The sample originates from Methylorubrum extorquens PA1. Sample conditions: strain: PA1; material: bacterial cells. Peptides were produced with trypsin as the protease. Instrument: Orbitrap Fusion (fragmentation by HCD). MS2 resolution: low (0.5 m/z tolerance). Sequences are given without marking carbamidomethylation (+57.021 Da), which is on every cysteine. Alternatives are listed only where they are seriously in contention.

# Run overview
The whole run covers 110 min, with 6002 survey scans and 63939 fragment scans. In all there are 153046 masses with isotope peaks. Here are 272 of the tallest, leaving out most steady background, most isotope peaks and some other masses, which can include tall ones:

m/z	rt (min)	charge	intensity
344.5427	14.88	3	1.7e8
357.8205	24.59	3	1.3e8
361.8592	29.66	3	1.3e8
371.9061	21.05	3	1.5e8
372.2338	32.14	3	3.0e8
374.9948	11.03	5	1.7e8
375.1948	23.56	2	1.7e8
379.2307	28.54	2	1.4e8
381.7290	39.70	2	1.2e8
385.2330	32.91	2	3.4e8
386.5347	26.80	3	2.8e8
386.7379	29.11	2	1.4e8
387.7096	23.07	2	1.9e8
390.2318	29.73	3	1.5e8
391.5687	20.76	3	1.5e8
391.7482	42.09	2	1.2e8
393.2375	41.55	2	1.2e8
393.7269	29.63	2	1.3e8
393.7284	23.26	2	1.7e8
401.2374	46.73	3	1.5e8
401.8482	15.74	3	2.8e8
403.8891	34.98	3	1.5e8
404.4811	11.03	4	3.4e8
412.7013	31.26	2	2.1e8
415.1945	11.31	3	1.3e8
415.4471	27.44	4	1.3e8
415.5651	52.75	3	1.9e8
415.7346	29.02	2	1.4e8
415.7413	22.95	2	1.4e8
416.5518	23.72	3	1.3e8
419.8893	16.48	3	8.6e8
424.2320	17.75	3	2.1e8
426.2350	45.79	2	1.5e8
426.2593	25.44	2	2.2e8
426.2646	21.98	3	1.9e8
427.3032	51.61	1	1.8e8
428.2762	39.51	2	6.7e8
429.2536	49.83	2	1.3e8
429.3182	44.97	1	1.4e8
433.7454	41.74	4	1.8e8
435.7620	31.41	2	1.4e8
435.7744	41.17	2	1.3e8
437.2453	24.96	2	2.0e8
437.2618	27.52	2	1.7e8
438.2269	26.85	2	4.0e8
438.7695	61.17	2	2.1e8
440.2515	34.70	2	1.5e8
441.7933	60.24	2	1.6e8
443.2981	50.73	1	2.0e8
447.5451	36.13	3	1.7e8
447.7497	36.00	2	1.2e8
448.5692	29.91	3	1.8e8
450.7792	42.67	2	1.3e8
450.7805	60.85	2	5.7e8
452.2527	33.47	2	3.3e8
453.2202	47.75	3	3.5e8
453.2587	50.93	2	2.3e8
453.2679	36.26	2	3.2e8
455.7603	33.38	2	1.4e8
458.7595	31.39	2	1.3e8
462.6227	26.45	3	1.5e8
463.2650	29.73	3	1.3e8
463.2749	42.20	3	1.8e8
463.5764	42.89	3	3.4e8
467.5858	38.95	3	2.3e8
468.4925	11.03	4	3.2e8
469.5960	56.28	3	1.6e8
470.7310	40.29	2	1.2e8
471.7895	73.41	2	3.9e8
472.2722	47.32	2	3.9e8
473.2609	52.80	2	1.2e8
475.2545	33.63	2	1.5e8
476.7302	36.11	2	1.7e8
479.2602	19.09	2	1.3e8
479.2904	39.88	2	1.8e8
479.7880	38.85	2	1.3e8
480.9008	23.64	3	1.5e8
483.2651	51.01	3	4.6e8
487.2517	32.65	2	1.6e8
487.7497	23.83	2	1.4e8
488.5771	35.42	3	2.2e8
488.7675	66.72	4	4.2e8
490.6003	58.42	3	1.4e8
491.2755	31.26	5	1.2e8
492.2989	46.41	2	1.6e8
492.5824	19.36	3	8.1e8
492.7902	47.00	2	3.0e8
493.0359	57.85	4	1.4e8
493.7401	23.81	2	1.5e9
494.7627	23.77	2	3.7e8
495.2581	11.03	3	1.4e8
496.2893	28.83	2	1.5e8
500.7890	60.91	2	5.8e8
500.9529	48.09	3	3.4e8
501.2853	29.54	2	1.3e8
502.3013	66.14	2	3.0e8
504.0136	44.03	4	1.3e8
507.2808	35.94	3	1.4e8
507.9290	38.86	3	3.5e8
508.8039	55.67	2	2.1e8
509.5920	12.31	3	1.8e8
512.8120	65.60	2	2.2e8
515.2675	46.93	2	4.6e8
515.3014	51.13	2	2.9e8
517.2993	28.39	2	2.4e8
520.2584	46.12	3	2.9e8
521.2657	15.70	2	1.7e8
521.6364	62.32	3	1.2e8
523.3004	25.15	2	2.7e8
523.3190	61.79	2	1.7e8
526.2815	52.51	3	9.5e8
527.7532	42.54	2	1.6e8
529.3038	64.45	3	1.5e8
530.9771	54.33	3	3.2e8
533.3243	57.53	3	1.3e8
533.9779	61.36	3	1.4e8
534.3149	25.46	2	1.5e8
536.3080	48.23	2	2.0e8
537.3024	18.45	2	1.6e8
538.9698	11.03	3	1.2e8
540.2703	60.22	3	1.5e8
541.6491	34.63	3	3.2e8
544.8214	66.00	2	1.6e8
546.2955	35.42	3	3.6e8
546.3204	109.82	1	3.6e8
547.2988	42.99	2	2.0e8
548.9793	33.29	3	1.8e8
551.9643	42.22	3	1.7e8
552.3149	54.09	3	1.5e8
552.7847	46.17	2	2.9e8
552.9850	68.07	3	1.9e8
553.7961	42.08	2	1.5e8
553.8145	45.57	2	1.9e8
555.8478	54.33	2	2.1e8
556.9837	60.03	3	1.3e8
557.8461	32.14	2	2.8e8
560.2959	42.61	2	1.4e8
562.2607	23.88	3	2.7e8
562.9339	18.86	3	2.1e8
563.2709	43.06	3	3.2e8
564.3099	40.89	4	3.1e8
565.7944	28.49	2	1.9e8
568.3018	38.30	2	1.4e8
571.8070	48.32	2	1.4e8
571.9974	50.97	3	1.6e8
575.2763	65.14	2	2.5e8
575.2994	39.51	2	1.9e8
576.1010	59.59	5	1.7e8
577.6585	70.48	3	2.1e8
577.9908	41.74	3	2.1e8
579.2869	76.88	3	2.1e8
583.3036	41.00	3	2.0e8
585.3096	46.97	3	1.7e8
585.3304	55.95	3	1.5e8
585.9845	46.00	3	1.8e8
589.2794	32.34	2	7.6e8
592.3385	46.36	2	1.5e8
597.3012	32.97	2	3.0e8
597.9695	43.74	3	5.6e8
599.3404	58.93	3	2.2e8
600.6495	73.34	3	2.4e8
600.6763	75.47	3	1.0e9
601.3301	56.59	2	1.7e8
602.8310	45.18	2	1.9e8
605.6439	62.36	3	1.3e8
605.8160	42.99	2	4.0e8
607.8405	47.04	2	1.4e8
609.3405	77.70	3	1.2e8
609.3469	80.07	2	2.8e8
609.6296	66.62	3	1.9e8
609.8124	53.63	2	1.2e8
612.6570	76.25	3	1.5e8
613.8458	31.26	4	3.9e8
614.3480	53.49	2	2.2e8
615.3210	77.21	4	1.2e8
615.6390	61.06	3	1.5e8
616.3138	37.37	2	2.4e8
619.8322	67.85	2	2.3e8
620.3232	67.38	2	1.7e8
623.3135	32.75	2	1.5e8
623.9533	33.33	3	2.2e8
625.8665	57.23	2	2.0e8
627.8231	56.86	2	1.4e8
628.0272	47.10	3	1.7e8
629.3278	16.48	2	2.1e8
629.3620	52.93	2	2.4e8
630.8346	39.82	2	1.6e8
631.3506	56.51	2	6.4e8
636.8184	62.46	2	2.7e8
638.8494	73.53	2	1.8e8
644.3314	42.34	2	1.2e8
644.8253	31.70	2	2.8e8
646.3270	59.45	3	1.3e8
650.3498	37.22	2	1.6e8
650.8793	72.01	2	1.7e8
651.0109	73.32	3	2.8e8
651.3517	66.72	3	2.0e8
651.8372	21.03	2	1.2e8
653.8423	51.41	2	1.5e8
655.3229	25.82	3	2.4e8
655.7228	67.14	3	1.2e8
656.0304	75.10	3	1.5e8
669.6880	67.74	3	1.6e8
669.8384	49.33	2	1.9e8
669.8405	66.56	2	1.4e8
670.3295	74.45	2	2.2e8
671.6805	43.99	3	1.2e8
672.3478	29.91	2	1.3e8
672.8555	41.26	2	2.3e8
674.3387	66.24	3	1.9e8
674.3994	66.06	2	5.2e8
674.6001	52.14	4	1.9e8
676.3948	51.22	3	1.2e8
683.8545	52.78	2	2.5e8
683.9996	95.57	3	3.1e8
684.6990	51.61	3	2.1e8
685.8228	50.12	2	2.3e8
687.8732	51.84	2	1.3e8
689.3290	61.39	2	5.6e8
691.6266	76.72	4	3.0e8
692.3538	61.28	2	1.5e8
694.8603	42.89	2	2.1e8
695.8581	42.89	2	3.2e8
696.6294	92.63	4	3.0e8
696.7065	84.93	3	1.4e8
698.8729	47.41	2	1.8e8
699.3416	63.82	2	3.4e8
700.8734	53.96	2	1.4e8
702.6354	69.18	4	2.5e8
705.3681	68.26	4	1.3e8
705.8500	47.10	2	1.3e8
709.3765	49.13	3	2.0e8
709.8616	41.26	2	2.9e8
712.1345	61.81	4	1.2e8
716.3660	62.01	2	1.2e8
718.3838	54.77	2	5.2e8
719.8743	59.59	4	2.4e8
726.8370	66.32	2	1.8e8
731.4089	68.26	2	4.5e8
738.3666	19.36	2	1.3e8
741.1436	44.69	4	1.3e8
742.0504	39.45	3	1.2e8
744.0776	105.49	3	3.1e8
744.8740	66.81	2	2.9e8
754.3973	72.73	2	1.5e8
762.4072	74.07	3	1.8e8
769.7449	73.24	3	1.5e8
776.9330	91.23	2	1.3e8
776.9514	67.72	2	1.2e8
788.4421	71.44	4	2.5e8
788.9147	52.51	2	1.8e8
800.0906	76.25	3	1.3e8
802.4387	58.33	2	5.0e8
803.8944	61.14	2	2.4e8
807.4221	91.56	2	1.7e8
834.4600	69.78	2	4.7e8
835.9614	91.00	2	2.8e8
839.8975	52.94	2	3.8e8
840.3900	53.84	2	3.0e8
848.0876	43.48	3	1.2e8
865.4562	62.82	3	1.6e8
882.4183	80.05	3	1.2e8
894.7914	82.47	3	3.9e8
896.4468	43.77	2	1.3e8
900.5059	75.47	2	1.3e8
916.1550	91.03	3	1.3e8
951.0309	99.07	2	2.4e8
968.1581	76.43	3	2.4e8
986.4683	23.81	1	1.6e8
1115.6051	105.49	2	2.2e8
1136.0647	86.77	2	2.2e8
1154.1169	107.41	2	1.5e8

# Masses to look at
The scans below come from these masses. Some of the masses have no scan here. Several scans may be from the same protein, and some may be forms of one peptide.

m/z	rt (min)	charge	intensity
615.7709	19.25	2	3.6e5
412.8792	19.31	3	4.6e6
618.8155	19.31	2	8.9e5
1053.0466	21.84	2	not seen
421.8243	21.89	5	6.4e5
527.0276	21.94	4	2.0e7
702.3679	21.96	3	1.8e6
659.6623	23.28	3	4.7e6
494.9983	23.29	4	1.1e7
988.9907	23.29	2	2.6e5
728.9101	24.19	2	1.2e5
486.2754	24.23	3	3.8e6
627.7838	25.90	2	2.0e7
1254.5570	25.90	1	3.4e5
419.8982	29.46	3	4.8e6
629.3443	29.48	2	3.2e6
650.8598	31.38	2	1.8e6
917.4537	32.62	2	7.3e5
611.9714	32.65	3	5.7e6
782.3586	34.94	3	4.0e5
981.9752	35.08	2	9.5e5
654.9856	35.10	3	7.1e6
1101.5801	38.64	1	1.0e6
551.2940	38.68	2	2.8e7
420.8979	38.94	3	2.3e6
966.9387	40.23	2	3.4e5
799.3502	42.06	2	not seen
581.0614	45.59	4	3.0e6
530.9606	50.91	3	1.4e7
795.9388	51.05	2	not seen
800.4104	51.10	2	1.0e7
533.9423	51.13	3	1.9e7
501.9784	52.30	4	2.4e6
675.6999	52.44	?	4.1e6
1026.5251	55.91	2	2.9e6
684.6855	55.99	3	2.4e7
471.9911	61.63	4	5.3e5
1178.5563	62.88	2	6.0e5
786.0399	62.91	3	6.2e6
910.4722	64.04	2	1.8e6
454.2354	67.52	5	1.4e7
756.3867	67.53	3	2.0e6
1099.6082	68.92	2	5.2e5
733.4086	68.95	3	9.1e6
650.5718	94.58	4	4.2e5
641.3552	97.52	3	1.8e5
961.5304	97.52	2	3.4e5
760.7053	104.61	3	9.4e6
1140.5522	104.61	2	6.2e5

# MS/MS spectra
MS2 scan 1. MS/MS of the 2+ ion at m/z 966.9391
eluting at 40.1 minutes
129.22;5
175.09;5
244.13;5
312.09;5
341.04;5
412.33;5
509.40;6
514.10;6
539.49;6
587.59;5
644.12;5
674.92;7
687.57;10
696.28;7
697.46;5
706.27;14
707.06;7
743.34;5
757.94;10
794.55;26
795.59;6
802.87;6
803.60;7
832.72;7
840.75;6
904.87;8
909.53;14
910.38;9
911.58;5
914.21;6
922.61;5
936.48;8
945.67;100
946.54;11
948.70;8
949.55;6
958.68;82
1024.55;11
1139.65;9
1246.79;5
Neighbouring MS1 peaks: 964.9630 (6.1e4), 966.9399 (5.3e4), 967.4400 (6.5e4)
Proposed sequence: [Carbamyl]-YQTSRTEDDYTQAGVR
Confidence in the match: speculative
Alternatives: nothing close
Assigned peaks: {"y1+": 175.09, "y12++": 706.27, "y7+": 794.55, "y7+ isotope": 795.59, "b7+ or y8+": 909.53, "y9+ or b8+": 1024.55, "b9+": 1139.65}

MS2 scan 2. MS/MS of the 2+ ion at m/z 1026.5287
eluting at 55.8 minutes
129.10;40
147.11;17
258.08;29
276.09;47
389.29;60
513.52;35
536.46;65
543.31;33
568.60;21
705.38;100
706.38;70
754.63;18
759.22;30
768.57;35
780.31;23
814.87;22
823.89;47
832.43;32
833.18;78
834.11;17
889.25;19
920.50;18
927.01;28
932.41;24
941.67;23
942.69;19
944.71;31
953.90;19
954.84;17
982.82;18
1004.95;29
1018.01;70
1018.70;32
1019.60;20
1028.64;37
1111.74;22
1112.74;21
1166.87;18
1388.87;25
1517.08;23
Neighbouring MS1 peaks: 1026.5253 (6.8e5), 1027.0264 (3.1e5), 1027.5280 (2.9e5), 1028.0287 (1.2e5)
Proposed sequence: TVGERGPATLENYQFIEK
Confidence in the match: firm
Alternatives: nothing close
Assigned peaks: {"y1-H2O+": 129.10, "y1+": 147.11, "b3+": 258.08, "y2+": 276.09, "y3+": 389.29, "y4+": 536.46, "b5+": 543.31, "b14++": 759.22, "b8+": 768.57, "b16++ or y15-H2O++": 889.25, "y7+": 941.67, "b17++": 953.90, "b10+": 982.82, "prec-H2O++": 1018.01, "b11+": 1111.74, "b13+": 1388.87, "b14+": 1517.08}

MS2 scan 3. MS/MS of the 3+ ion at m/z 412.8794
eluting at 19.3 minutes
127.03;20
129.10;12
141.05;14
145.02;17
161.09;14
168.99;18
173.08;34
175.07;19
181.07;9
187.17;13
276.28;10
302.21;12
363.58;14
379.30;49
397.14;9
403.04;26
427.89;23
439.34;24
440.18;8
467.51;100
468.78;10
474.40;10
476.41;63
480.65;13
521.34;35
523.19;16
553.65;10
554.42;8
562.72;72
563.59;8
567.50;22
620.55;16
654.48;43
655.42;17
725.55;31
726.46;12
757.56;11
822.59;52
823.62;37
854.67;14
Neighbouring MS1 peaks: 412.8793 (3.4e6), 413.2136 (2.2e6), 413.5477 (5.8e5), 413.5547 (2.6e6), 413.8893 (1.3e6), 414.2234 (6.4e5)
Proposed sequence: IGDEPASKYTR
Confidence in the match: firm
Alternatives: nothing close
Assigned peaks: {"y2+": 276.28, "y6++": 363.58, "y3+": 439.34, "y3+ isotope": 440.18, "y8-H2O++": 467.51, "y8++": 476.41, "y10++": 562.72, "y4+": 567.50, "y5+": 654.48, "y5+ isotope": 655.42, "y6+": 725.55, "y6+ isotope": 726.46, "y7+": 822.59}

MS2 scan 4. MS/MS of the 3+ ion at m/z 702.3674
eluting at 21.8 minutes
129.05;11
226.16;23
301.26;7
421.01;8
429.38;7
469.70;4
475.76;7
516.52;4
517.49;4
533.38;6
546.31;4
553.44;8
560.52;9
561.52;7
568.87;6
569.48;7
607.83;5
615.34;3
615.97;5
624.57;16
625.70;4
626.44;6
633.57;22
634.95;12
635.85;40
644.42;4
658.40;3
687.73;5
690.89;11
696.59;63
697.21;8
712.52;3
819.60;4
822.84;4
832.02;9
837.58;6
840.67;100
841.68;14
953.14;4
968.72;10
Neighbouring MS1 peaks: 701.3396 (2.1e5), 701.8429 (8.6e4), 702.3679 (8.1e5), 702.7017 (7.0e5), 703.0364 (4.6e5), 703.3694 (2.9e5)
Proposed sequence: EAPKPAKDYHQPVQGNLGR
Confidence in the match: good
Alternatives: nothing close
Assigned peaks: {"y8++": 421.01, "y5+": 516.52, "y10++": 553.44, "b10-H2O++": 560.52, "b10++": 569.48, "b11-H2O++": 624.57, "b11++": 633.57, "y11++": 634.95, "y17+++": 635.85, "y6+": 644.42, "prec-H2O+++": 696.59, "b8-H2O+": 819.60, "b8+": 837.58, "y8+ or y15++": 840.67, "y17++": 953.14, "y9+": 968.72}

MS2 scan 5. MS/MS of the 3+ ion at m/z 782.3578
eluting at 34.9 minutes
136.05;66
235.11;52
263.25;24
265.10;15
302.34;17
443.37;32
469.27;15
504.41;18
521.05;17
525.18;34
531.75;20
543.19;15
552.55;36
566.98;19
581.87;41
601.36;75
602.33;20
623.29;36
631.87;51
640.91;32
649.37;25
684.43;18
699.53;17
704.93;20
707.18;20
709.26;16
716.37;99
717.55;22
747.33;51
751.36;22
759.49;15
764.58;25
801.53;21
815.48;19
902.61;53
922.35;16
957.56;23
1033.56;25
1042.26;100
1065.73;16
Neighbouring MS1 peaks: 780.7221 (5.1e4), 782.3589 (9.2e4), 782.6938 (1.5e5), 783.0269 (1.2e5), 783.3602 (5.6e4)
Proposed sequence: VYSNQRDGQMTYSVDGTGPNR
Confidence in the match: good
Alternatives: nothing close
Assigned peaks: {"immonium Y": 136.05, "a2+": 235.11, "b2+": 263.25, "y4+": 443.37, "b9++": 525.18, "y6+": 601.36, "y6+ isotope": 602.33, "b11-H2O++": 631.87, "b11++": 640.91, "y12++": 649.37, "y7+": 716.37, "y7+ isotope": 717.55, "y8+": 815.48, "y9+": 902.61, "y19++": 1042.26, "y10+": 1065.73}

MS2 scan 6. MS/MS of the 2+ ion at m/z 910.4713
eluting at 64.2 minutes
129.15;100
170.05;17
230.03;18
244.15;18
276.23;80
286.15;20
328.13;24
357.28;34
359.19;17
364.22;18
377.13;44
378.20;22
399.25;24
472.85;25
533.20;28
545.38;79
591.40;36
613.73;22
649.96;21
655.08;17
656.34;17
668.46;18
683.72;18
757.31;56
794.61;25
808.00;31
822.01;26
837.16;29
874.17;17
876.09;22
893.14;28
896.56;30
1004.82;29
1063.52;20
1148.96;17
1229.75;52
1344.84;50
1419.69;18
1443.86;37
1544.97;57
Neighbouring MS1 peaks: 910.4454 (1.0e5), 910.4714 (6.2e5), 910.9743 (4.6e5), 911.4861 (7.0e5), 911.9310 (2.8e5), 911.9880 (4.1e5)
Proposed sequence: FKTVDGNWDLVGNNLK
Confidence in the match: good
Alternatives: nothing close
Assigned peaks: {"y1-H2O+": 129.15, "b2+": 276.23, "y3-NH3+": 357.28, "b3-H2O+": 359.19, "b3+": 377.13, "y5+": 545.38, "b5+": 591.40, "y7+": 757.31, "y15++": 837.16, "b9+": 1063.52, "y11+": 1229.75, "y12+": 1344.84, "y13+": 1443.86, "y14+": 1544.97}

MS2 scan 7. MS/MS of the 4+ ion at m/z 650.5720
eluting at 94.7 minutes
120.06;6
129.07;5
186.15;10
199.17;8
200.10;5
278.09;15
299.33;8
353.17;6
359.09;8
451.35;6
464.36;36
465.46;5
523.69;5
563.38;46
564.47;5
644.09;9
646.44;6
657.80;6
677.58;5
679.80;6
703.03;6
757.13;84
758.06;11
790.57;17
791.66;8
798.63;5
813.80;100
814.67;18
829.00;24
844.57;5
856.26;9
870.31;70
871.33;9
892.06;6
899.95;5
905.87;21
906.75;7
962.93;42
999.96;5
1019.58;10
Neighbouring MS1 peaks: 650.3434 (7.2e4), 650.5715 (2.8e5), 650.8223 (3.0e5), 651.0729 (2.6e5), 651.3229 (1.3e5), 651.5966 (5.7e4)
Proposed sequence: YRSFQDWEREDLIANLVADMK
Confidence in the match: good
Alternatives: nothing close
Assigned peaks: {"immonium F": 120.06, "y2+ or b4++": 278.09, "y4+": 464.36, "y4+ isotope": 465.46, "y5+": 563.38, "y5+ isotope": 564.47, "prec-H2O++++": 646.44, "b11++": 757.13, "y7+": 790.57, "y7+ isotope": 791.66, "b12++": 813.80, "y8-NH3+": 844.57, "b13++": 870.31, "b14++": 905.87, "b15++": 962.93}

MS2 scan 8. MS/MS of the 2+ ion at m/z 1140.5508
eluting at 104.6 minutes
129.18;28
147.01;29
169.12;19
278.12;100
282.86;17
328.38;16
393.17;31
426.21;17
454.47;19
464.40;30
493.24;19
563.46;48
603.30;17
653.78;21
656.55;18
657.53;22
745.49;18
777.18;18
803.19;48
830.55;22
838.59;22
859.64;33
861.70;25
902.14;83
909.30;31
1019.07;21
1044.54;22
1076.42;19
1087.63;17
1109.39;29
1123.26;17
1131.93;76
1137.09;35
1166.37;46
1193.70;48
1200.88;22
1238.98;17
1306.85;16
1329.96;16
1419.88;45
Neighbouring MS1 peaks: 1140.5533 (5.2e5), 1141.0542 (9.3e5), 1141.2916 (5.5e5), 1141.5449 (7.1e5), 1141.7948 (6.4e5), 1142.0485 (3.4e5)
Relative to scan 7, this peptide measures about 319.17 Da lighter. Shared peaks include scan 7's y4+ and y5+. Moved by the same mass, divided by the ion's charge: that scan's b15++ to 803.19 (b13++ here).
Proposed sequence: SFQDWEREDLIANLVADMK
Confidence in the match: firm
Alternatives: nothing close
Assigned peaks: {"y1-H2O+": 129.18, "y1+": 147.01, "y2+": 278.12, "y3+": 393.17, "y4+": 464.40, "y5+": 563.46, "y12-H2O++": 657.53, "b13++": 803.19, "b14++": 859.64, "y8+": 861.70, "y15++": 902.14, "b15++": 909.30, "y10+": 1087.63, "prec-H2O++": 1131.93, "b9+": 1193.70, "b10+": 1306.85, "b11+": 1419.88}

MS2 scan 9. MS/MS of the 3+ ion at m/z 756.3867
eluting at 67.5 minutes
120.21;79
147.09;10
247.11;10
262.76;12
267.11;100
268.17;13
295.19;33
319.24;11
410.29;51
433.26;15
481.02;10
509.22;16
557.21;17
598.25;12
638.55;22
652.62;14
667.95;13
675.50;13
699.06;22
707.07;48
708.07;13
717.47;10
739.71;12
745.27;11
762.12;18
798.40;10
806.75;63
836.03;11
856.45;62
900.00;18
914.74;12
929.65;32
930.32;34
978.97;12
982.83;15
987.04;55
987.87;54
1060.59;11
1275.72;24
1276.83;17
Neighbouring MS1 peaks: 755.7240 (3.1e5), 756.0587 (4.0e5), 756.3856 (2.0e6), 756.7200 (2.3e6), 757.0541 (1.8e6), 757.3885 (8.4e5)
Proposed sequence: FFDFVAQHPEAIHMVTHLK
Confidence in the match: firm
Alternatives: nothing close
Assigned peaks: {"immonium F": 120.21, "y1+": 147.09, "a2+": 267.11, "b2+": 295.19, "b3+": 410.29, "y7++": 433.26, "b4+": 557.21, "y11++": 638.55, "y12++": 707.07, "y14++": 806.75, "b14++": 836.03, "y15++": 856.45, "y16++": 929.65, "y17++": 987.04, "y18++": 1060.59, "y11+": 1275.72, "y11+ isotope": 1276.83}

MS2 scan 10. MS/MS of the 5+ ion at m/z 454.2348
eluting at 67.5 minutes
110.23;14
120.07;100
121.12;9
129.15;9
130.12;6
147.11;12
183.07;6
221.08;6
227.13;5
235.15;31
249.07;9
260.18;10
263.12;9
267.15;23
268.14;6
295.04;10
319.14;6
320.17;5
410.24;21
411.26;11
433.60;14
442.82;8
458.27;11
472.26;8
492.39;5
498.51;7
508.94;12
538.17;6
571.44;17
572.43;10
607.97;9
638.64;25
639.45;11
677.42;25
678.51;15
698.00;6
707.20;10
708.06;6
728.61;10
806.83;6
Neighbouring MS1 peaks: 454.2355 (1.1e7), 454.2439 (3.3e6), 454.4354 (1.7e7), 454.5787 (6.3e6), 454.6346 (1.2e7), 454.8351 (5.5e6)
The same neutral mass as scan 9, in a different charge state and at about the same time. The peaks in common include that scan's b2+, b3+, y1+, y11++ and y12++.
Proposed sequence: FFDFVAQHPEAIHMVTHLK
Confidence in the match: firm
Alternatives: nothing close
Assigned peaks: {"immonium H": 110.23, "immonium F": 120.07, "y1-H2O+": 129.15, "y1+": 147.11, "y2+": 260.18, "a2+": 267.15, "b2+": 295.04, "b3+": 410.24, "y4+": 498.51, "y14+++": 538.17, "y11++": 638.64, "y12-H2O++": 698.00, "y12++": 707.20, "y6+": 728.61}

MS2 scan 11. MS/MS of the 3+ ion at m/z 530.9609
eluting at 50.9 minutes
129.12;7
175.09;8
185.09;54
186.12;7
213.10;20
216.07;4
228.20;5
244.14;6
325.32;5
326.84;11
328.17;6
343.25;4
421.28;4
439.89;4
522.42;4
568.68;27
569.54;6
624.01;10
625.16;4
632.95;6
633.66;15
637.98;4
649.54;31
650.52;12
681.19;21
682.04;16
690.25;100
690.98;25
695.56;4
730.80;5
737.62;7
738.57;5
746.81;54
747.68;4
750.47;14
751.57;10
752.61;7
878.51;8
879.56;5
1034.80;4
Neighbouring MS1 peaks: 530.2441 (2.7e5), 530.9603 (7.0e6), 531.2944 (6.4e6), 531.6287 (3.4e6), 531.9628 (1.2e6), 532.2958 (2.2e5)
Proposed sequence: VLNETGVKTPMFVR
Confidence in the match: firm
Alternatives: nothing close
Assigned peaks: {"y1+": 175.09, "a2+": 185.09, "b2+": 213.10, "y5++": 325.32, "y8+++": 326.84, "y7++": 439.89, "y10++": 568.68, "y11-H2O++": 624.01, "y11++": 632.95, "y5+": 649.54, "y5+ isotope": 650.52, "y12-H2O++ or y12-NH3++": 681.19, "y12++": 690.25, "y13++": 746.81, "y6+": 750.47, "y7+": 878.51, "y7+ isotope": 879.56}

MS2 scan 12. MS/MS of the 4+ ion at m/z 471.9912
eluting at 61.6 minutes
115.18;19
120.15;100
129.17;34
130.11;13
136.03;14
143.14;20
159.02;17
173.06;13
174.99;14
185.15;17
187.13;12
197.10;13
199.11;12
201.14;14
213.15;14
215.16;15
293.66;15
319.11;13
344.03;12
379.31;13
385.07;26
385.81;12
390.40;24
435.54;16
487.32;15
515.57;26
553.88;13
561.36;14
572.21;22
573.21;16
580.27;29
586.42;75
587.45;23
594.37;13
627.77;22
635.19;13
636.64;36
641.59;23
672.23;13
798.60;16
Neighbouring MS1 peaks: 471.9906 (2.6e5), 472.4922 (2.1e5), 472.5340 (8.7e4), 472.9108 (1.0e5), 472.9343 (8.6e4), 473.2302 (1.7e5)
Proposed sequence: FPDMIHAFKPDPVTNR
Confidence in the match: good
Alternatives: nothing close
Assigned peaks: {"immonium F": 120.15, "y3+": 390.40, "y15+++": 580.27, "y5+": 586.42, "y5+ isotope": 587.45, "y11++ or b11-H2O++": 641.59, "y7+": 798.60}

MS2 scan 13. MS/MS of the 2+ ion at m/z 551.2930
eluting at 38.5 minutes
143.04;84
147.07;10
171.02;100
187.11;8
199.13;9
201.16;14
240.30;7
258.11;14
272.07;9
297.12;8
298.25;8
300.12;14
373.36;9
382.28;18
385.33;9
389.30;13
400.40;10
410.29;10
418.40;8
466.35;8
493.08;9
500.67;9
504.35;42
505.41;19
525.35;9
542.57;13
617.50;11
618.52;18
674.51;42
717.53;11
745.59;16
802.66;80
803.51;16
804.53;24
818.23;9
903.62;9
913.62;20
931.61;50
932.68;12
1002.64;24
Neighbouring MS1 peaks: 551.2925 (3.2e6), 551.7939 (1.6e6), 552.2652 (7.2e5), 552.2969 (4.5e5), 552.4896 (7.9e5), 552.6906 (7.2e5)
Proposed sequence: VAEGAGIDLEK
Confidence in the match: firm
Alternatives: nothing close
Assigned peaks: {"a2+": 143.04, "y1+": 147.07, "b2+": 171.02, "b3+": 300.12, "y7++": 373.36, "y3+": 389.30, "b5-H2O+": 410.29, "y9++": 466.35, "y4+": 504.35, "y4+ isotope": 505.41, "prec-H2O++": 542.57, "y5+": 617.50, "y6+": 674.51, "y7+": 745.59, "y8+": 802.66, "y8+ isotope": 803.51, "y9-H2O+": 913.62, "y9+": 931.61, "y9+ isotope": 932.68, "y10+": 1002.64}

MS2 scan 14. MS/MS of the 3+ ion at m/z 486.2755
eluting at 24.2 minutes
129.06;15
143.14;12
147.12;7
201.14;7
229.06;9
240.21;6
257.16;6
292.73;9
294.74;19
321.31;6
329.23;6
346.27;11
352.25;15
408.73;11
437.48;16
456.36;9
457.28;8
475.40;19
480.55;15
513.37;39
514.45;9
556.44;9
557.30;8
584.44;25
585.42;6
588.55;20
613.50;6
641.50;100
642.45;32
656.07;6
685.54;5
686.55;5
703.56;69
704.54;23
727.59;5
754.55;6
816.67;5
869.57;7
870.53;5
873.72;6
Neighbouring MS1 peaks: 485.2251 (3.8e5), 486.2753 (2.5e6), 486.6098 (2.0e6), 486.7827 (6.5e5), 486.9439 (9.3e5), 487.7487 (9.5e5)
Proposed sequence: RVAEGAGIDLEKAK
Confidence in the match: firm
Alternatives: nothing close
Assigned peaks: {"y1+": 147.12, "y2-NH3+": 201.14, "b4++": 229.06, "b5++": 257.16, "b6++": 292.73, "y5++": 294.74, "b7++": 321.31, "y3+": 346.27, "y6++": 352.25, "y7++": 408.73, "y8++": 437.48, "b4+": 456.36, "y4+": 475.40, "prec-H2O+++": 480.55, "b5+": 513.37, "b5+ isotope": 514.45, "b11++ or a6+": 556.44, "b6+": 584.44, "b6+ isotope": 585.42, "y5+": 588.55, "b7+": 641.50, "b7+ isotope": 642.45, "b13++": 656.07, "y6-H2O+": 685.54, "y6-NH3+": 686.55, "y6+": 703.56, "y6+ isotope": 704.54, "b8+": 754.55, "y7+": 816.67, "b9+": 869.57, "y8+": 873.72}

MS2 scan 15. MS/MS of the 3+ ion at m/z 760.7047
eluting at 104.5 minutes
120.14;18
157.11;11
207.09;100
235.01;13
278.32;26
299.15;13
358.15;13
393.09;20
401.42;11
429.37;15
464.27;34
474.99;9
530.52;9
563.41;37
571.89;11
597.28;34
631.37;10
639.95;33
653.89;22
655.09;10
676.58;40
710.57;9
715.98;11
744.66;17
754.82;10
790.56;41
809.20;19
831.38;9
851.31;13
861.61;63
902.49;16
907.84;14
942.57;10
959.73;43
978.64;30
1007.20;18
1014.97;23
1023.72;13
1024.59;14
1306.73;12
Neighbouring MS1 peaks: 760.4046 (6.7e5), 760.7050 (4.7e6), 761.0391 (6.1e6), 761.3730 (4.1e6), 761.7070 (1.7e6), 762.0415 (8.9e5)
The same neutral mass as scan 8, at another charge and at about the same time. The peaks in common include that scan's b10+, y2+, y3+, y4+, y5+ and y8+.
Proposed sequence: SFQDWEREDLIANLVADMK
Confidence in the match: firm
Alternatives: nothing close
Assigned peaks: {"immonium F": 120.14, "a2+": 207.09, "b2+": 235.01, "y2+": 278.32, "y3+": 393.09, "y4+": 464.27, "y5+": 563.41, "b9++": 597.28, "b10++": 653.89, "y6+": 676.58, "b11++": 710.57, "y13++": 744.66, "prec-H2O+++": 754.82, "y7+": 790.56, "y14++": 809.20, "y8+": 861.61, "y16++": 959.73, "y17++": 1023.72, "b10+": 1306.73}

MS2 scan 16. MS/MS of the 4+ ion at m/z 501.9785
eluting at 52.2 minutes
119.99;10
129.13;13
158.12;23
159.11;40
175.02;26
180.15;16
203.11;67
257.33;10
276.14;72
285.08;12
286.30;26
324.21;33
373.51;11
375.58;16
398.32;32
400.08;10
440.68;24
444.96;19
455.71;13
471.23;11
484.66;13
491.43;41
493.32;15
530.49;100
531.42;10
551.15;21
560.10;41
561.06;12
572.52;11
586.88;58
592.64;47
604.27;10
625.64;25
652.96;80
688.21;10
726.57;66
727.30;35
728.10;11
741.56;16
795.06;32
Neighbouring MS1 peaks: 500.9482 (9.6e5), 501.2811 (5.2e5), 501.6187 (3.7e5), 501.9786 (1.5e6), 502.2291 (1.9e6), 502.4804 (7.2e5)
Proposed sequence: MVWHFWHADEDYGRR
Confidence in the match: firm
Alternatives: nothing close
Assigned peaks: {"immonium F": 119.99, "immonium W": 159.11, "y1+": 175.02, "a2+": 203.11, "y4++": 276.14, "y9+++": 373.51, "y7++": 455.71, "y11+++": 484.66, "y8++": 491.43, "y12+++": 530.49, "y4+": 551.15, "y9++": 560.10, "y10++": 652.96, "y11++": 726.57, "y6+ or y12++": 795.06}

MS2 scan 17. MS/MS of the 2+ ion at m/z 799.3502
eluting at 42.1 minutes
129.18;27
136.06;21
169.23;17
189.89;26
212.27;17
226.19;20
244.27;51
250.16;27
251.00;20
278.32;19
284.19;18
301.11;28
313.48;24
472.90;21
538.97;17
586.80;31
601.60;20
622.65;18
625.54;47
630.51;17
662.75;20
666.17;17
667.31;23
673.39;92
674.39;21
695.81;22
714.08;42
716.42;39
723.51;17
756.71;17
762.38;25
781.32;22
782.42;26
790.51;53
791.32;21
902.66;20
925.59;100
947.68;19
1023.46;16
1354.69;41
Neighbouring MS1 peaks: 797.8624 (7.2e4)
Proposed sequence: DGQMTYSVDGTGPNR
Confidence in the match: good
Alternatives: nothing close
Assigned peaks: {"immonium Y": 136.06, "b3-NH3+": 284.19, "b3+": 301.11, "y7+": 716.42, "prec-H2O++": 790.51, "y9+": 902.66}

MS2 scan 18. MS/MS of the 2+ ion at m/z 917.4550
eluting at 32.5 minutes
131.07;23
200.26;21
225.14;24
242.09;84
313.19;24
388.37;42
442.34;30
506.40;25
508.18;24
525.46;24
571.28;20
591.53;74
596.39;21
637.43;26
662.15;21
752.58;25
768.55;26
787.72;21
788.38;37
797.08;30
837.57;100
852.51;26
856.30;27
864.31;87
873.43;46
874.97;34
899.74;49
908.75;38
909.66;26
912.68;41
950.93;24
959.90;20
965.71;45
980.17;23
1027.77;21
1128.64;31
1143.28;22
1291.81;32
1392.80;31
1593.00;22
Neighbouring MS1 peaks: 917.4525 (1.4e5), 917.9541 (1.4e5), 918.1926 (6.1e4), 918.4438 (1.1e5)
Proposed sequence: LQAETYTDGSTAAHKVAA
Confidence in the match: firm
Alternatives: nothing close
Assigned peaks: {"b2-NH3+": 225.14, "b3+": 313.19, "y4+": 388.37, "b4+": 442.34, "y5+": 525.46, "y6+": 596.39, "y13-H2O++": 637.43, "y15-H2O++": 752.58, "y8+": 768.55, "y16++": 797.08, "b16++ or y9-H2O+": 837.57, "prec-H2O++": 908.75, "y10+": 912.68, "y11+": 1027.77, "y12+": 1128.64, "y13+": 1291.81, "y14+": 1392.80, "y16+": 1593.00}

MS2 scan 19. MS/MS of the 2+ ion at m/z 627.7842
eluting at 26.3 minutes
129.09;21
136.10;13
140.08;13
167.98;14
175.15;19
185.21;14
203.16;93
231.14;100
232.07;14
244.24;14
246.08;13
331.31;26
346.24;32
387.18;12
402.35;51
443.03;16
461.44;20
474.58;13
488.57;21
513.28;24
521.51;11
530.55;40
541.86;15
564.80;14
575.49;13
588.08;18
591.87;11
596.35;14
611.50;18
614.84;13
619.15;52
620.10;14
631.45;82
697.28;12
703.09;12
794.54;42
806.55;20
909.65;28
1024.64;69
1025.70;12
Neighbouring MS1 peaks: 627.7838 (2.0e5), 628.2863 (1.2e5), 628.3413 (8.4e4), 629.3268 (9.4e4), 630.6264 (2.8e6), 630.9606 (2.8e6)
Proposed sequence: TEDDYTQAGVR
Confidence in the match: firm
Alternatives: nothing close
Assigned peaks: {"immonium Y": 136.10, "y1+": 175.15, "a2+": 203.16, "b2+": 231.14, "y3+": 331.31, "b3+": 346.24, "y4+": 402.35, "b4+": 461.44, "y5+": 530.55, "a5+": 596.35, "prec-H2O++": 619.15, "y6+": 631.45, "y7+": 794.54, "y8+": 909.65, "y9+": 1024.64, "y9+ isotope": 1025.70}

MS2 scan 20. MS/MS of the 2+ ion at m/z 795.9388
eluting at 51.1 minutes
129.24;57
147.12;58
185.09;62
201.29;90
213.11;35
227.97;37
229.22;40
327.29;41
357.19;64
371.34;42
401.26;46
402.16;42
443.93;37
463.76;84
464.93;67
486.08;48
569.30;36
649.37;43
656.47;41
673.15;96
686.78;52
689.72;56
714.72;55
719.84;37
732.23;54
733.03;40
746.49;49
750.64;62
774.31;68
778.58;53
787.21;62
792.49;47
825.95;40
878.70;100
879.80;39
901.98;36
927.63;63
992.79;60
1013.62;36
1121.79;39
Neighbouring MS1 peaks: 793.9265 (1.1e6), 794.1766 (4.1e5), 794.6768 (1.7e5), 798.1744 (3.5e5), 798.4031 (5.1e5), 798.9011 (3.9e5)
The same neutral mass as scan 11, at another charge and at about the same time. Shared peaks include that scan's y5+, y6+, y7+ and y13++.
Proposed sequence: VLNETGVKTPMFVR
Confidence in the match: good
Alternatives: nothing close
Assigned peaks: {"b3+": 327.29, "y5+": 649.37, "y13++": 746.49, "y6+": 750.64, "prec-H2O++": 787.21, "y7+": 878.70, "y7+ isotope": 879.80}

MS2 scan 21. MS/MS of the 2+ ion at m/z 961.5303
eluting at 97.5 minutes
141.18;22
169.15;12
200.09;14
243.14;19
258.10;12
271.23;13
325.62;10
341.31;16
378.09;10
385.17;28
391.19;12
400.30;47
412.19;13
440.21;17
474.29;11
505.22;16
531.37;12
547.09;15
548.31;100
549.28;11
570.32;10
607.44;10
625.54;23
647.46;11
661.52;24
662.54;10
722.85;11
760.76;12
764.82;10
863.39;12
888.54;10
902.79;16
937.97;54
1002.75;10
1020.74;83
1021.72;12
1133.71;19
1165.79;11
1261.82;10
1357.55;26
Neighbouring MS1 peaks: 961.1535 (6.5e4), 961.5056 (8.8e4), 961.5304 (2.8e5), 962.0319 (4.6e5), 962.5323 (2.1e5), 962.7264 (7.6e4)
Proposed sequence: [Carbamyl]-VGANYLQLPINAPQPGVK
Confidence in the match: good
Alternatives: nothing close
Assigned peaks: {"b2+": 200.09, "a3+": 243.14, "b3+": 271.23, "b4+": 385.17, "y4+": 400.30, "b5-NH3+": 531.37, "b5+": 548.31, "b5+ isotope": 549.28, "y6-H2O+": 607.44, "y6+": 625.54, "b6+": 661.52, "b6+ isotope": 662.54, "b8+": 902.79, "y10+": 1020.74, "y10+ isotope": 1021.72, "y11+": 1133.71, "y12+": 1261.82}

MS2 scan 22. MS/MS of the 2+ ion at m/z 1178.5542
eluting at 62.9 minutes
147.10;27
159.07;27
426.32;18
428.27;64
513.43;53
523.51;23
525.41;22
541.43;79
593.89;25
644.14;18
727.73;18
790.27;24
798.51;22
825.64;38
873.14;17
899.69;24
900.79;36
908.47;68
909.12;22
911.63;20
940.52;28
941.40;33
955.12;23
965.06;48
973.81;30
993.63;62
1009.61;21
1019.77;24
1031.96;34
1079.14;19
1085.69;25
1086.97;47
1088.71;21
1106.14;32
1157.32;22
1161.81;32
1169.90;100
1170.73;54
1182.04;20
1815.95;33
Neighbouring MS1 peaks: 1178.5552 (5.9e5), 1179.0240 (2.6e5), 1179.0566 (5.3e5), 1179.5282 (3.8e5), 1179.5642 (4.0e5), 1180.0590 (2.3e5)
Proposed sequence: SPWGIPANYREMEGSGVNTYK
Confidence in the match: good
Alternatives: nothing close
Assigned peaks: {"y1+": 147.10, "immonium W": 159.07, "b4+": 428.27, "a5+": 513.43, "b5-H2O+": 523.51, "y4+": 525.41, "b5+": 541.43, "y8+": 825.64, "y16-H2O++": 899.69, "y16++": 908.47, "y17++": 965.06, "b18++": 973.81, "y18++": 993.63, "y10+": 1085.69, "y19++": 1086.97, "prec-H2O++": 1169.90, "y16+": 1815.95}

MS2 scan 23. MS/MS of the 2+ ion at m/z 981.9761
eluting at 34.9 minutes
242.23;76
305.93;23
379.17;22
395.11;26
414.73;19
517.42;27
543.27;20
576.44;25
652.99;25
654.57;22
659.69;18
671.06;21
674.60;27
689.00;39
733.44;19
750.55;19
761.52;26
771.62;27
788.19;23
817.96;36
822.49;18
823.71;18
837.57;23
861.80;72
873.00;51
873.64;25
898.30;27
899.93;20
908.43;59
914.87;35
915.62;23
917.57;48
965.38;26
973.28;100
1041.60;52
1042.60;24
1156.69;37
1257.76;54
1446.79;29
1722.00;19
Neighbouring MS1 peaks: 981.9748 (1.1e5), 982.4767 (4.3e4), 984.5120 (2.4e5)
Relative to scan 18, the neutral mass is about 129.04 Da heavier. Moved by the same mass: scan 18's y4+ to 517.42 (y5+ here), y5+ to 654.57 (y6+ here), y10+ to 1041.60 (y11+ here), y11+ to 1156.69 (y12+ here), y12+ to 1257.76 (y13+ here).
Proposed sequence: LQAETYTDGSTAAHKVAAE
Confidence in the match: firm
Alternatives: nothing close
Assigned peaks: {"b2+": 242.23, "y5+": 517.42, "b5+": 543.27, "y6+": 654.57, "y15++": 761.52, "b15++": 788.19, "b16++": 837.57, "y17++": 861.80, "b17++": 873.00, "b18++": 908.43, "prec-H2O++": 973.28, "y11+": 1041.60, "y11+ isotope": 1042.60, "y12+": 1156.69, "y13+": 1257.76, "b14+": 1446.79, "y17+": 1722.00}

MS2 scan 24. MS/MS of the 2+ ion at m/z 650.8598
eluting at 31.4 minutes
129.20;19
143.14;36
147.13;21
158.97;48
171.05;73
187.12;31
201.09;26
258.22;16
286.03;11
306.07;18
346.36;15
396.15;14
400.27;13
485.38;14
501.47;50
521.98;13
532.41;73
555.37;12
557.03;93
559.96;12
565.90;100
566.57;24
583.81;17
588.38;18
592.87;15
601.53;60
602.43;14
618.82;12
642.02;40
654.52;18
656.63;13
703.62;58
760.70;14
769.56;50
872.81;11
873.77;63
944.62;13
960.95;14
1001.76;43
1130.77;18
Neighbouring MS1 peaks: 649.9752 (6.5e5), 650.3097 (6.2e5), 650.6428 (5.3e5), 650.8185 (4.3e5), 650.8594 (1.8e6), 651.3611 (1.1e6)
Relative to scan 14, this peptide measures about 156.10 Da lighter. The peaks in common include that scan's y1+, y3+, y5+, y6+ and y8+. Shifted by that mass: that scan's b7+ to 485.38 (b6+ here).
Proposed sequence: VAEGAGIDLEKAK
Confidence in the match: firm
Alternatives: nothing close
Assigned peaks: {"y1-H2O+": 129.20, "a2+": 143.14, "y1+": 147.13, "b2+": 171.05, "y3+": 346.36, "a5+": 400.27, "b6+": 485.38, "y10++": 501.47, "y11++": 565.90, "y5+": 588.38, "y12++": 601.53, "prec-H2O++": 642.02, "y6+": 703.62, "y8+": 873.77, "y9+": 944.62, "y10+": 1001.76, "y11+": 1130.77}

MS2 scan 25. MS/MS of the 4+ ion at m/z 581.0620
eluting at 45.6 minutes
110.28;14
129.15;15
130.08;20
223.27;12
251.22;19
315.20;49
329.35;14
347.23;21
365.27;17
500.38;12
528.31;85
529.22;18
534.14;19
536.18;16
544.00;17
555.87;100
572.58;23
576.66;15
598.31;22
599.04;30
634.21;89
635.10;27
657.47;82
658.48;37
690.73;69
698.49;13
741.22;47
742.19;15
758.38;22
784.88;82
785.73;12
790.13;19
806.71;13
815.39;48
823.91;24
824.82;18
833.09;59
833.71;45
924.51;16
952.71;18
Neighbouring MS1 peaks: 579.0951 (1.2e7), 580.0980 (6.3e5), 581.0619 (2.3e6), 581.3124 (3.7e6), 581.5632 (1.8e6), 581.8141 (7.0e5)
Proposed sequence: HINYEPSTLAEGLREAPKPAK
Confidence in the match: firm
Alternatives: nothing close
Assigned peaks: {"y1-H2O+": 129.15, "y1-NH3+": 130.08, "a2+": 223.27, "b2+": 251.22, "y3+": 315.20, "b5++": 329.35, "b3-H2O+": 347.23, "b3+": 365.27, "a4+": 500.38, "y10++": 534.14, "y16+++": 555.87, "prec-H2O++++": 576.66, "y11++": 598.31, "y12++": 634.21, "y13++": 690.73, "y14++": 741.22, "y15++": 784.88, "y16++": 833.09, "b8-H2O+": 924.51}

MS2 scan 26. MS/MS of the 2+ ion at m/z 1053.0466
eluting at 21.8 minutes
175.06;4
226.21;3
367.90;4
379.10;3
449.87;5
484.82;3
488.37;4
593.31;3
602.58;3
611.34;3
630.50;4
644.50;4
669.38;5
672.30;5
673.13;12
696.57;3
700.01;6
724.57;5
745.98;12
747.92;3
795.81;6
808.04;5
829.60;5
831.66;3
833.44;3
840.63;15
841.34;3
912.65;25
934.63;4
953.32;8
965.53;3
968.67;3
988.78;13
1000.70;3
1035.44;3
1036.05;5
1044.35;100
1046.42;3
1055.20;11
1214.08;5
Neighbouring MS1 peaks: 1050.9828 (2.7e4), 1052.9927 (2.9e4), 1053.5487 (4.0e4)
Same neutral mass as scan 4, in a different charge state and at about the same time. Recurring here: scan 4's y6+, y9+ and y17++.
Proposed sequence: EAPKPAKDYHQPVQGNLGR
Confidence in the match: good
Alternatives: nothing close
Assigned peaks: {"y1+": 175.06, "y9++": 484.82, "y6+": 644.50, "b12-H2O++": 673.13, "y8+": 840.63, "y17++": 953.32, "y9+": 968.67, "y18++": 988.78, "b9+": 1000.70, "prec-H2O++": 1044.35}

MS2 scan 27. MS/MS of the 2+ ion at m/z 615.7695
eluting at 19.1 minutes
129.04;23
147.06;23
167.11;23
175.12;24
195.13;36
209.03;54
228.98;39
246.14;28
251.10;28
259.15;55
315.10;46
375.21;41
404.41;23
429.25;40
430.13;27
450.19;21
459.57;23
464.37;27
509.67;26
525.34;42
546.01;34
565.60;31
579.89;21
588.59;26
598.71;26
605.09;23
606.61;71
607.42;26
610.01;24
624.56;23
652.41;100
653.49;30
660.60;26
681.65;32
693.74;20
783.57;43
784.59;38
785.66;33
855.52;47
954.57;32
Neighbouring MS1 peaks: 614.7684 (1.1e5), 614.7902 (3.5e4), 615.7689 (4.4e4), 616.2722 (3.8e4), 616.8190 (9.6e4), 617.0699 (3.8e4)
Proposed sequence: EM[Oxidation]EGSGVNTYK
Confidence in the match: firm
Alternatives: nothing close
Assigned peaks: {"y1+": 147.06, "b2-H2O+": 259.15, "y8-H2O++": 404.41, "y4+": 525.34, "prec-H2O++": 606.61, "y5+": 624.56, "y6+": 681.65, "y9+": 954.57}

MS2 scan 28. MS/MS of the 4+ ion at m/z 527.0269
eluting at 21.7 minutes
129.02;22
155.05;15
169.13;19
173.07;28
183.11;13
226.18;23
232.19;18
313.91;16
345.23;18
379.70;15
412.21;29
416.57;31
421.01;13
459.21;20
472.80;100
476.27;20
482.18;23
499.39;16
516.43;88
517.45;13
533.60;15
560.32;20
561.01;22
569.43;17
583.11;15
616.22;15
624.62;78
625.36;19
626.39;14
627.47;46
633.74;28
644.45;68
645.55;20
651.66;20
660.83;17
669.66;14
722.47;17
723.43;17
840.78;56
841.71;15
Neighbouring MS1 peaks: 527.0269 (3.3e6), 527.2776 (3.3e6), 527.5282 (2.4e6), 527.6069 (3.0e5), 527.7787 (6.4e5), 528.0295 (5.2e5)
The same neutral mass as scan 4, at another charge and at about the same time. Recurring here: scan 4's b10++, b11++, y5+, y6+ and y8++.
Proposed sequence: EAPKPAKDYHQPVQGNLGR
Confidence in the match: firm
Alternatives: nothing close
Assigned peaks: {"a2+ or y3++": 173.07, "b2-H2O+": 183.11, "y2+": 232.19, "y3+": 345.23, "y8++": 421.01, "y4+": 459.21, "y5+": 516.43, "y5+ isotope": 517.45, "b10++": 569.43, "b11-H2O++": 624.62, "b11++": 633.74, "y6+": 644.45, "y6+ isotope": 645.55, "b7+": 722.47, "y15++": 840.78}

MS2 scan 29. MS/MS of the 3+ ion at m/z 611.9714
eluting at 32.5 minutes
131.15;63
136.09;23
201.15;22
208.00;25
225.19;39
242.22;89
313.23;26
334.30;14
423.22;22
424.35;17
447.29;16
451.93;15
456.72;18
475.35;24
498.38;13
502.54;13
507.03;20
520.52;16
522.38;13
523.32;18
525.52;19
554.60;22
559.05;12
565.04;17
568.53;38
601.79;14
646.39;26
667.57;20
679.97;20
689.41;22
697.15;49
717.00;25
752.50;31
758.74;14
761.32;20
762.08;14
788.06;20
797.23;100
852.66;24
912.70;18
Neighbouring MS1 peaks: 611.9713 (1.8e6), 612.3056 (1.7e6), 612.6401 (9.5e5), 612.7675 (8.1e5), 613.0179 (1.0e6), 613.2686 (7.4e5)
The same neutral mass as scan 18, at another charge and at about the same time. The peaks in common include that scan's b3+, y5+, y10+ and y16++.
Proposed sequence: LQAETYTDGSTAAHKVAA
Confidence in the match: firm
Alternatives: nothing close
Assigned peaks: {"immonium Y": 136.09, "b2-NH3+": 225.19, "b2+": 242.22, "b3+": 313.23, "y7++": 334.30, "y10++": 456.72, "y5+": 525.52, "b16+++": 559.05, "y12++": 565.04, "y13++ or b13-H2O++": 646.39, "y7+": 667.57, "b6-NH3+": 689.41, "y14++": 697.15, "y15-H2O++": 752.50, "y15++": 761.32, "b15++ or y16-H2O++": 788.06, "y16++": 797.23, "y10+": 912.70}

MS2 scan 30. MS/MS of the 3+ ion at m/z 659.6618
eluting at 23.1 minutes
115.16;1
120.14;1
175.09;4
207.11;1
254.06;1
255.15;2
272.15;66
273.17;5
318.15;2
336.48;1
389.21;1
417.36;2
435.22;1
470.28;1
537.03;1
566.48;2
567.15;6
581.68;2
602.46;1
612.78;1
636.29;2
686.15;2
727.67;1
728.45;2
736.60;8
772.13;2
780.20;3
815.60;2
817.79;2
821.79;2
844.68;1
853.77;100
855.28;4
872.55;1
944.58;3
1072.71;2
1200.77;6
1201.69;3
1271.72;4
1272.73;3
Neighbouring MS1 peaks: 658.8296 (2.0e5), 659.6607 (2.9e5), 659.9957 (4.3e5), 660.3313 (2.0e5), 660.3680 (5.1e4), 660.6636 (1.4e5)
Proposed sequence: FSTVAGAKESPETERDPR
Confidence in the match: good
Alternatives: nothing close
Assigned peaks: {"y1+": 175.09, "y2+": 272.15, "b3-H2O+": 318.15, "y16+++": 581.68, "y13++": 736.60, "b16++": 853.77}

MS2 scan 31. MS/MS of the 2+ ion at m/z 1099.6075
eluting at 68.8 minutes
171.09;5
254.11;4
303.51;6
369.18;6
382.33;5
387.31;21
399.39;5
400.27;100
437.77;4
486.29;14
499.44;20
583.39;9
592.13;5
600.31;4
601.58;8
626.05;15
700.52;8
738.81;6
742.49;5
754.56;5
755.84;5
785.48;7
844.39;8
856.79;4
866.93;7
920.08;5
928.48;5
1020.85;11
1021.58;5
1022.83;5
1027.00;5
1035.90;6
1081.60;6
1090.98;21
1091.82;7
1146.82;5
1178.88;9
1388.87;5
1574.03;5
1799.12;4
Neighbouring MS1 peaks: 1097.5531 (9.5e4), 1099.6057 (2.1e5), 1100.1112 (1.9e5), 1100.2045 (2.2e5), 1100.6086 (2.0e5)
Compared with scan 21, the neutral mass is about 276.15 Da heavier. Shared peaks include scan 21's y4+ and y10+. Shifted by that mass: that scan's b8+ to 1178.88 (b10+ here).
Proposed sequence: YRVGANYLQLPINAPQPGVK
Confidence in the match: good
Alternatives: nothing close
Assigned peaks: {"y4-H2O+": 382.33, "y4+": 400.27, "y10+": 1020.85, "b19++": 1027.00, "prec-H2O++": 1090.98, "b10+": 1178.88, "b12+": 1388.87, "b14+": 1574.03, "b16+": 1799.12}

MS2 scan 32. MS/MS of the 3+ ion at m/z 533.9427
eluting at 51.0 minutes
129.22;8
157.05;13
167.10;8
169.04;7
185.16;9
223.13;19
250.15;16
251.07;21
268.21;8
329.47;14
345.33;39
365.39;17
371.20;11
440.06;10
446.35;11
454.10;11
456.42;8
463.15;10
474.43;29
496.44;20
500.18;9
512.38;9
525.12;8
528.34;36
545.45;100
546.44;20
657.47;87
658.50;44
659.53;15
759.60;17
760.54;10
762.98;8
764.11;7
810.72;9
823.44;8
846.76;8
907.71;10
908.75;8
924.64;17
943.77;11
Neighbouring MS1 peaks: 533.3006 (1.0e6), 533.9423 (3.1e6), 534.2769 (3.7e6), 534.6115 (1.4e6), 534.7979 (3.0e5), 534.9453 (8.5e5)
Proposed sequence: HINYEPSTLAEGLR
Confidence in the match: firm
Alternatives: nothing close
Assigned peaks: {"b5++": 329.47, "y3+": 345.33, "b3+": 365.39, "y4-H2O+": 456.42, "y4+": 474.43, "y5+": 545.45, "y5+ isotope": 546.44, "b5+": 657.47, "y6+": 658.50, "y6+ isotope": 659.53, "y7+": 759.60, "y7+ isotope": 760.54, "b7-H2O+": 823.44, "y9+": 943.77}

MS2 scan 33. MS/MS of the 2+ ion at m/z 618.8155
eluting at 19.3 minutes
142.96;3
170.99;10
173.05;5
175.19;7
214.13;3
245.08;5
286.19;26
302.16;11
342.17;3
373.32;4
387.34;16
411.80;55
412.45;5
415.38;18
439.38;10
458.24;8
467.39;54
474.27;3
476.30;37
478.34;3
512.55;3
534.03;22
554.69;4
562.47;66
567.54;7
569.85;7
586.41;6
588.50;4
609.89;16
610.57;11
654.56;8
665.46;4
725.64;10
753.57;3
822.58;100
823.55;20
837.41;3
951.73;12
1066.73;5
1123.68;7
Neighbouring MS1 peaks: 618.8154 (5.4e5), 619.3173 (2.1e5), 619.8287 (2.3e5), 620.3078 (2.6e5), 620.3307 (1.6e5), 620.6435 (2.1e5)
Same neutral mass as scan 3, at another charge and at about the same time. The peaks in common include that scan's y3+, y4+, y5+, y6+, y7+, y8++ and y10++.
Proposed sequence: IGDEPASKYTR
Confidence in the match: firm
Alternatives: nothing close
Assigned peaks: {"b2+": 170.99, "y1+": 175.19, "b3+": 286.19, "a4+": 387.34, "y7++": 411.80, "b4+": 415.38, "y3+": 439.38, "y8-H2O++": 467.39, "y8++": 476.30, "b5+": 512.55, "y9++": 534.03, "y10++": 562.47, "y4+": 567.54, "prec-H2O++": 609.89, "y5+": 654.56, "y6+": 725.64, "y7+": 822.58, "y7+ isotope": 823.55, "y8+": 951.73, "y9+": 1066.73, "y10+": 1123.68}

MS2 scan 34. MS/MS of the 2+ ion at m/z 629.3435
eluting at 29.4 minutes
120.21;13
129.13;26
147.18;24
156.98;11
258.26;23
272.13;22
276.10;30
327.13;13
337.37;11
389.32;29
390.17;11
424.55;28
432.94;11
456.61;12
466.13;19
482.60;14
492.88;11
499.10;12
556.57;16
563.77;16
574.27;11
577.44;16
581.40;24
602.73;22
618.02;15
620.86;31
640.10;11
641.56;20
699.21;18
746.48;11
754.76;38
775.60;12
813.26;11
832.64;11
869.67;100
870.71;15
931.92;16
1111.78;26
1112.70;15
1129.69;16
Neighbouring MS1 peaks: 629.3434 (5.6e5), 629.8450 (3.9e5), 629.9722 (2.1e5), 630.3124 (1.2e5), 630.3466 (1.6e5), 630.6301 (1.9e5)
Compared with scan 13, this peptide measures about 156.10 Da heavier. Recurring here: that scan's y1+ and y3+. Moved by the same mass: that scan's b3+ to 456.61 (b4+ here).
Proposed sequence: RVAEGAGIDLEK
Confidence in the match: firm
Alternatives: nothing close
Assigned peaks: {"a1+ or y1-H2O+": 129.13, "y1+": 147.18, "y2-H2O+": 258.26, "y2+": 276.10, "y3+": 389.32, "y3+ isotope": 390.17, "b4+": 456.61, "b11++ or a6+": 556.57, "b7+": 641.56, "b8+": 754.76, "b9+": 869.67, "b9+ isotope": 870.71, "b11+": 1111.78, "b11+ isotope": 1112.70}

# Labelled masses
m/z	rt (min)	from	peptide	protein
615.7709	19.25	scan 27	EM[Oxidation]EGSGVNTYK	katA
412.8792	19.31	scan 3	IGDEPASKYTR	katA
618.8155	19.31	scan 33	IGDEPASKYTR	katA
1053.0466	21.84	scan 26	EAPKPAKDYHQPVQGNLGR	katA
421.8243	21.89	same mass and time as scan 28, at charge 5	EAPKPAKDYHQPVQGNLGR	katA
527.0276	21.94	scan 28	EAPKPAKDYHQPVQGNLGR	katA
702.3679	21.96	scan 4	EAPKPAKDYHQPVQGNLGR	katA
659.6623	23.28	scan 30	FSTVAGAKESPETERDPR	katA
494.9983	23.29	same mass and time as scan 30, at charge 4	FSTVAGAKESPETERDPR	katA
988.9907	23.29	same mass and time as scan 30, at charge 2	FSTVAGAKESPETERDPR	katA
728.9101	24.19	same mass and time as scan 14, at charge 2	RVAEGAGIDLEKAK	katA
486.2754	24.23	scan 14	RVAEGAGIDLEKAK	katA
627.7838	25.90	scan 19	TEDDYTQAGVR	katA
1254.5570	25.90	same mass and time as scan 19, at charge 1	TEDDYTQAGVR	katA
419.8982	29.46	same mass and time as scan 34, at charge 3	RVAEGAGIDLEK	katA
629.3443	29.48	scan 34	RVAEGAGIDLEK	katA
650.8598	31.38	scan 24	VAEGAGIDLEKAK	katA
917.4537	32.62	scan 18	LQAETYTDGSTAAHKVAA	katA
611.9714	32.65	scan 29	LQAETYTDGSTAAHKVAA	katA
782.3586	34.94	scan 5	VYSNQRDGQMTYSVDGTGPNR	katA
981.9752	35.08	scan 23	LQAETYTDGSTAAHKVAAE	katA
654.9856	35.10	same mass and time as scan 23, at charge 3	LQAETYTDGSTAAHKVAAE	katA
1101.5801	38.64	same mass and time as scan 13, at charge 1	VAEGAGIDLEK	katA
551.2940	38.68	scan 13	VAEGAGIDLEK	katA
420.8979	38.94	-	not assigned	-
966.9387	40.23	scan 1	[Carbamyl]-YQTSRTEDDYTQAGVR (only a guess)	katA, if the peptide is right
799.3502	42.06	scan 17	DGQMTYSVDGTGPNR	katA
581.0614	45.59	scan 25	HINYEPSTLAEGLREAPKPAK	katA
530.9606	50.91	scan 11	VLNETGVKTPMFVR	katA
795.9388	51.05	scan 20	VLNETGVKTPMFVR	katA
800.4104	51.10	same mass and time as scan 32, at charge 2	HINYEPSTLAEGLR	katA
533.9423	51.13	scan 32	HINYEPSTLAEGLR	katA
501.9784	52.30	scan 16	MVWHFWHADEDYGRR	katA
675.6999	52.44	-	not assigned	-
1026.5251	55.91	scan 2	TVGERGPATLENYQFIEK	katA
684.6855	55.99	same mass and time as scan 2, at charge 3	TVGERGPATLENYQFIEK	katA
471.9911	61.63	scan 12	FPDMIHAFKPDPVTNR	katA
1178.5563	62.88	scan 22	SPWGIPANYREMEGSGVNTYK	katA
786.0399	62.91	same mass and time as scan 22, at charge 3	SPWGIPANYREMEGSGVNTYK	katA
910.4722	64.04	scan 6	FKTVDGNWDLVGNNLK	katA
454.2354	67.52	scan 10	FFDFVAQHPEAIHMVTHLK	katA
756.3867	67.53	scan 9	FFDFVAQHPEAIHMVTHLK	katA
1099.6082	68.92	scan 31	YRVGANYLQLPINAPQPGVK	katA
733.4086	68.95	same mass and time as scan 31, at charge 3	YRVGANYLQLPINAPQPGVK	katA
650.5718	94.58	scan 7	YRSFQDWEREDLIANLVADMK	katA
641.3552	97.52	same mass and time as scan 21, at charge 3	[Carbamyl]-VGANYLQLPINAPQPGVK	katA
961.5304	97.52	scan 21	[Carbamyl]-VGANYLQLPINAPQPGVK	katA
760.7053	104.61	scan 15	SFQDWEREDLIANLVADMK	katA
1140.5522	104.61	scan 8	SFQDWEREDLIANLVADMK	katA

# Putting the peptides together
- Scans 2, 3, 4, 5, 6, 7, 8, 9, 10, 11, 12, 13, 14, 15, 16, 17, 18, 19, 20, 21, 22, 23, 24, 25, 26, 27, 28, 29, 30, 31, 32, 33 and 34: 26 peptides of Catalase (katA, A0A1S1NVM4, Methylorubrum extorquens). These scans cover residues 24-41, 72-82, 85-116, 122-137, 147-162, 168-207, 350-423, 429-460, 470-497 and 512-530 of its 530 residues. Scan 1 may belong here too.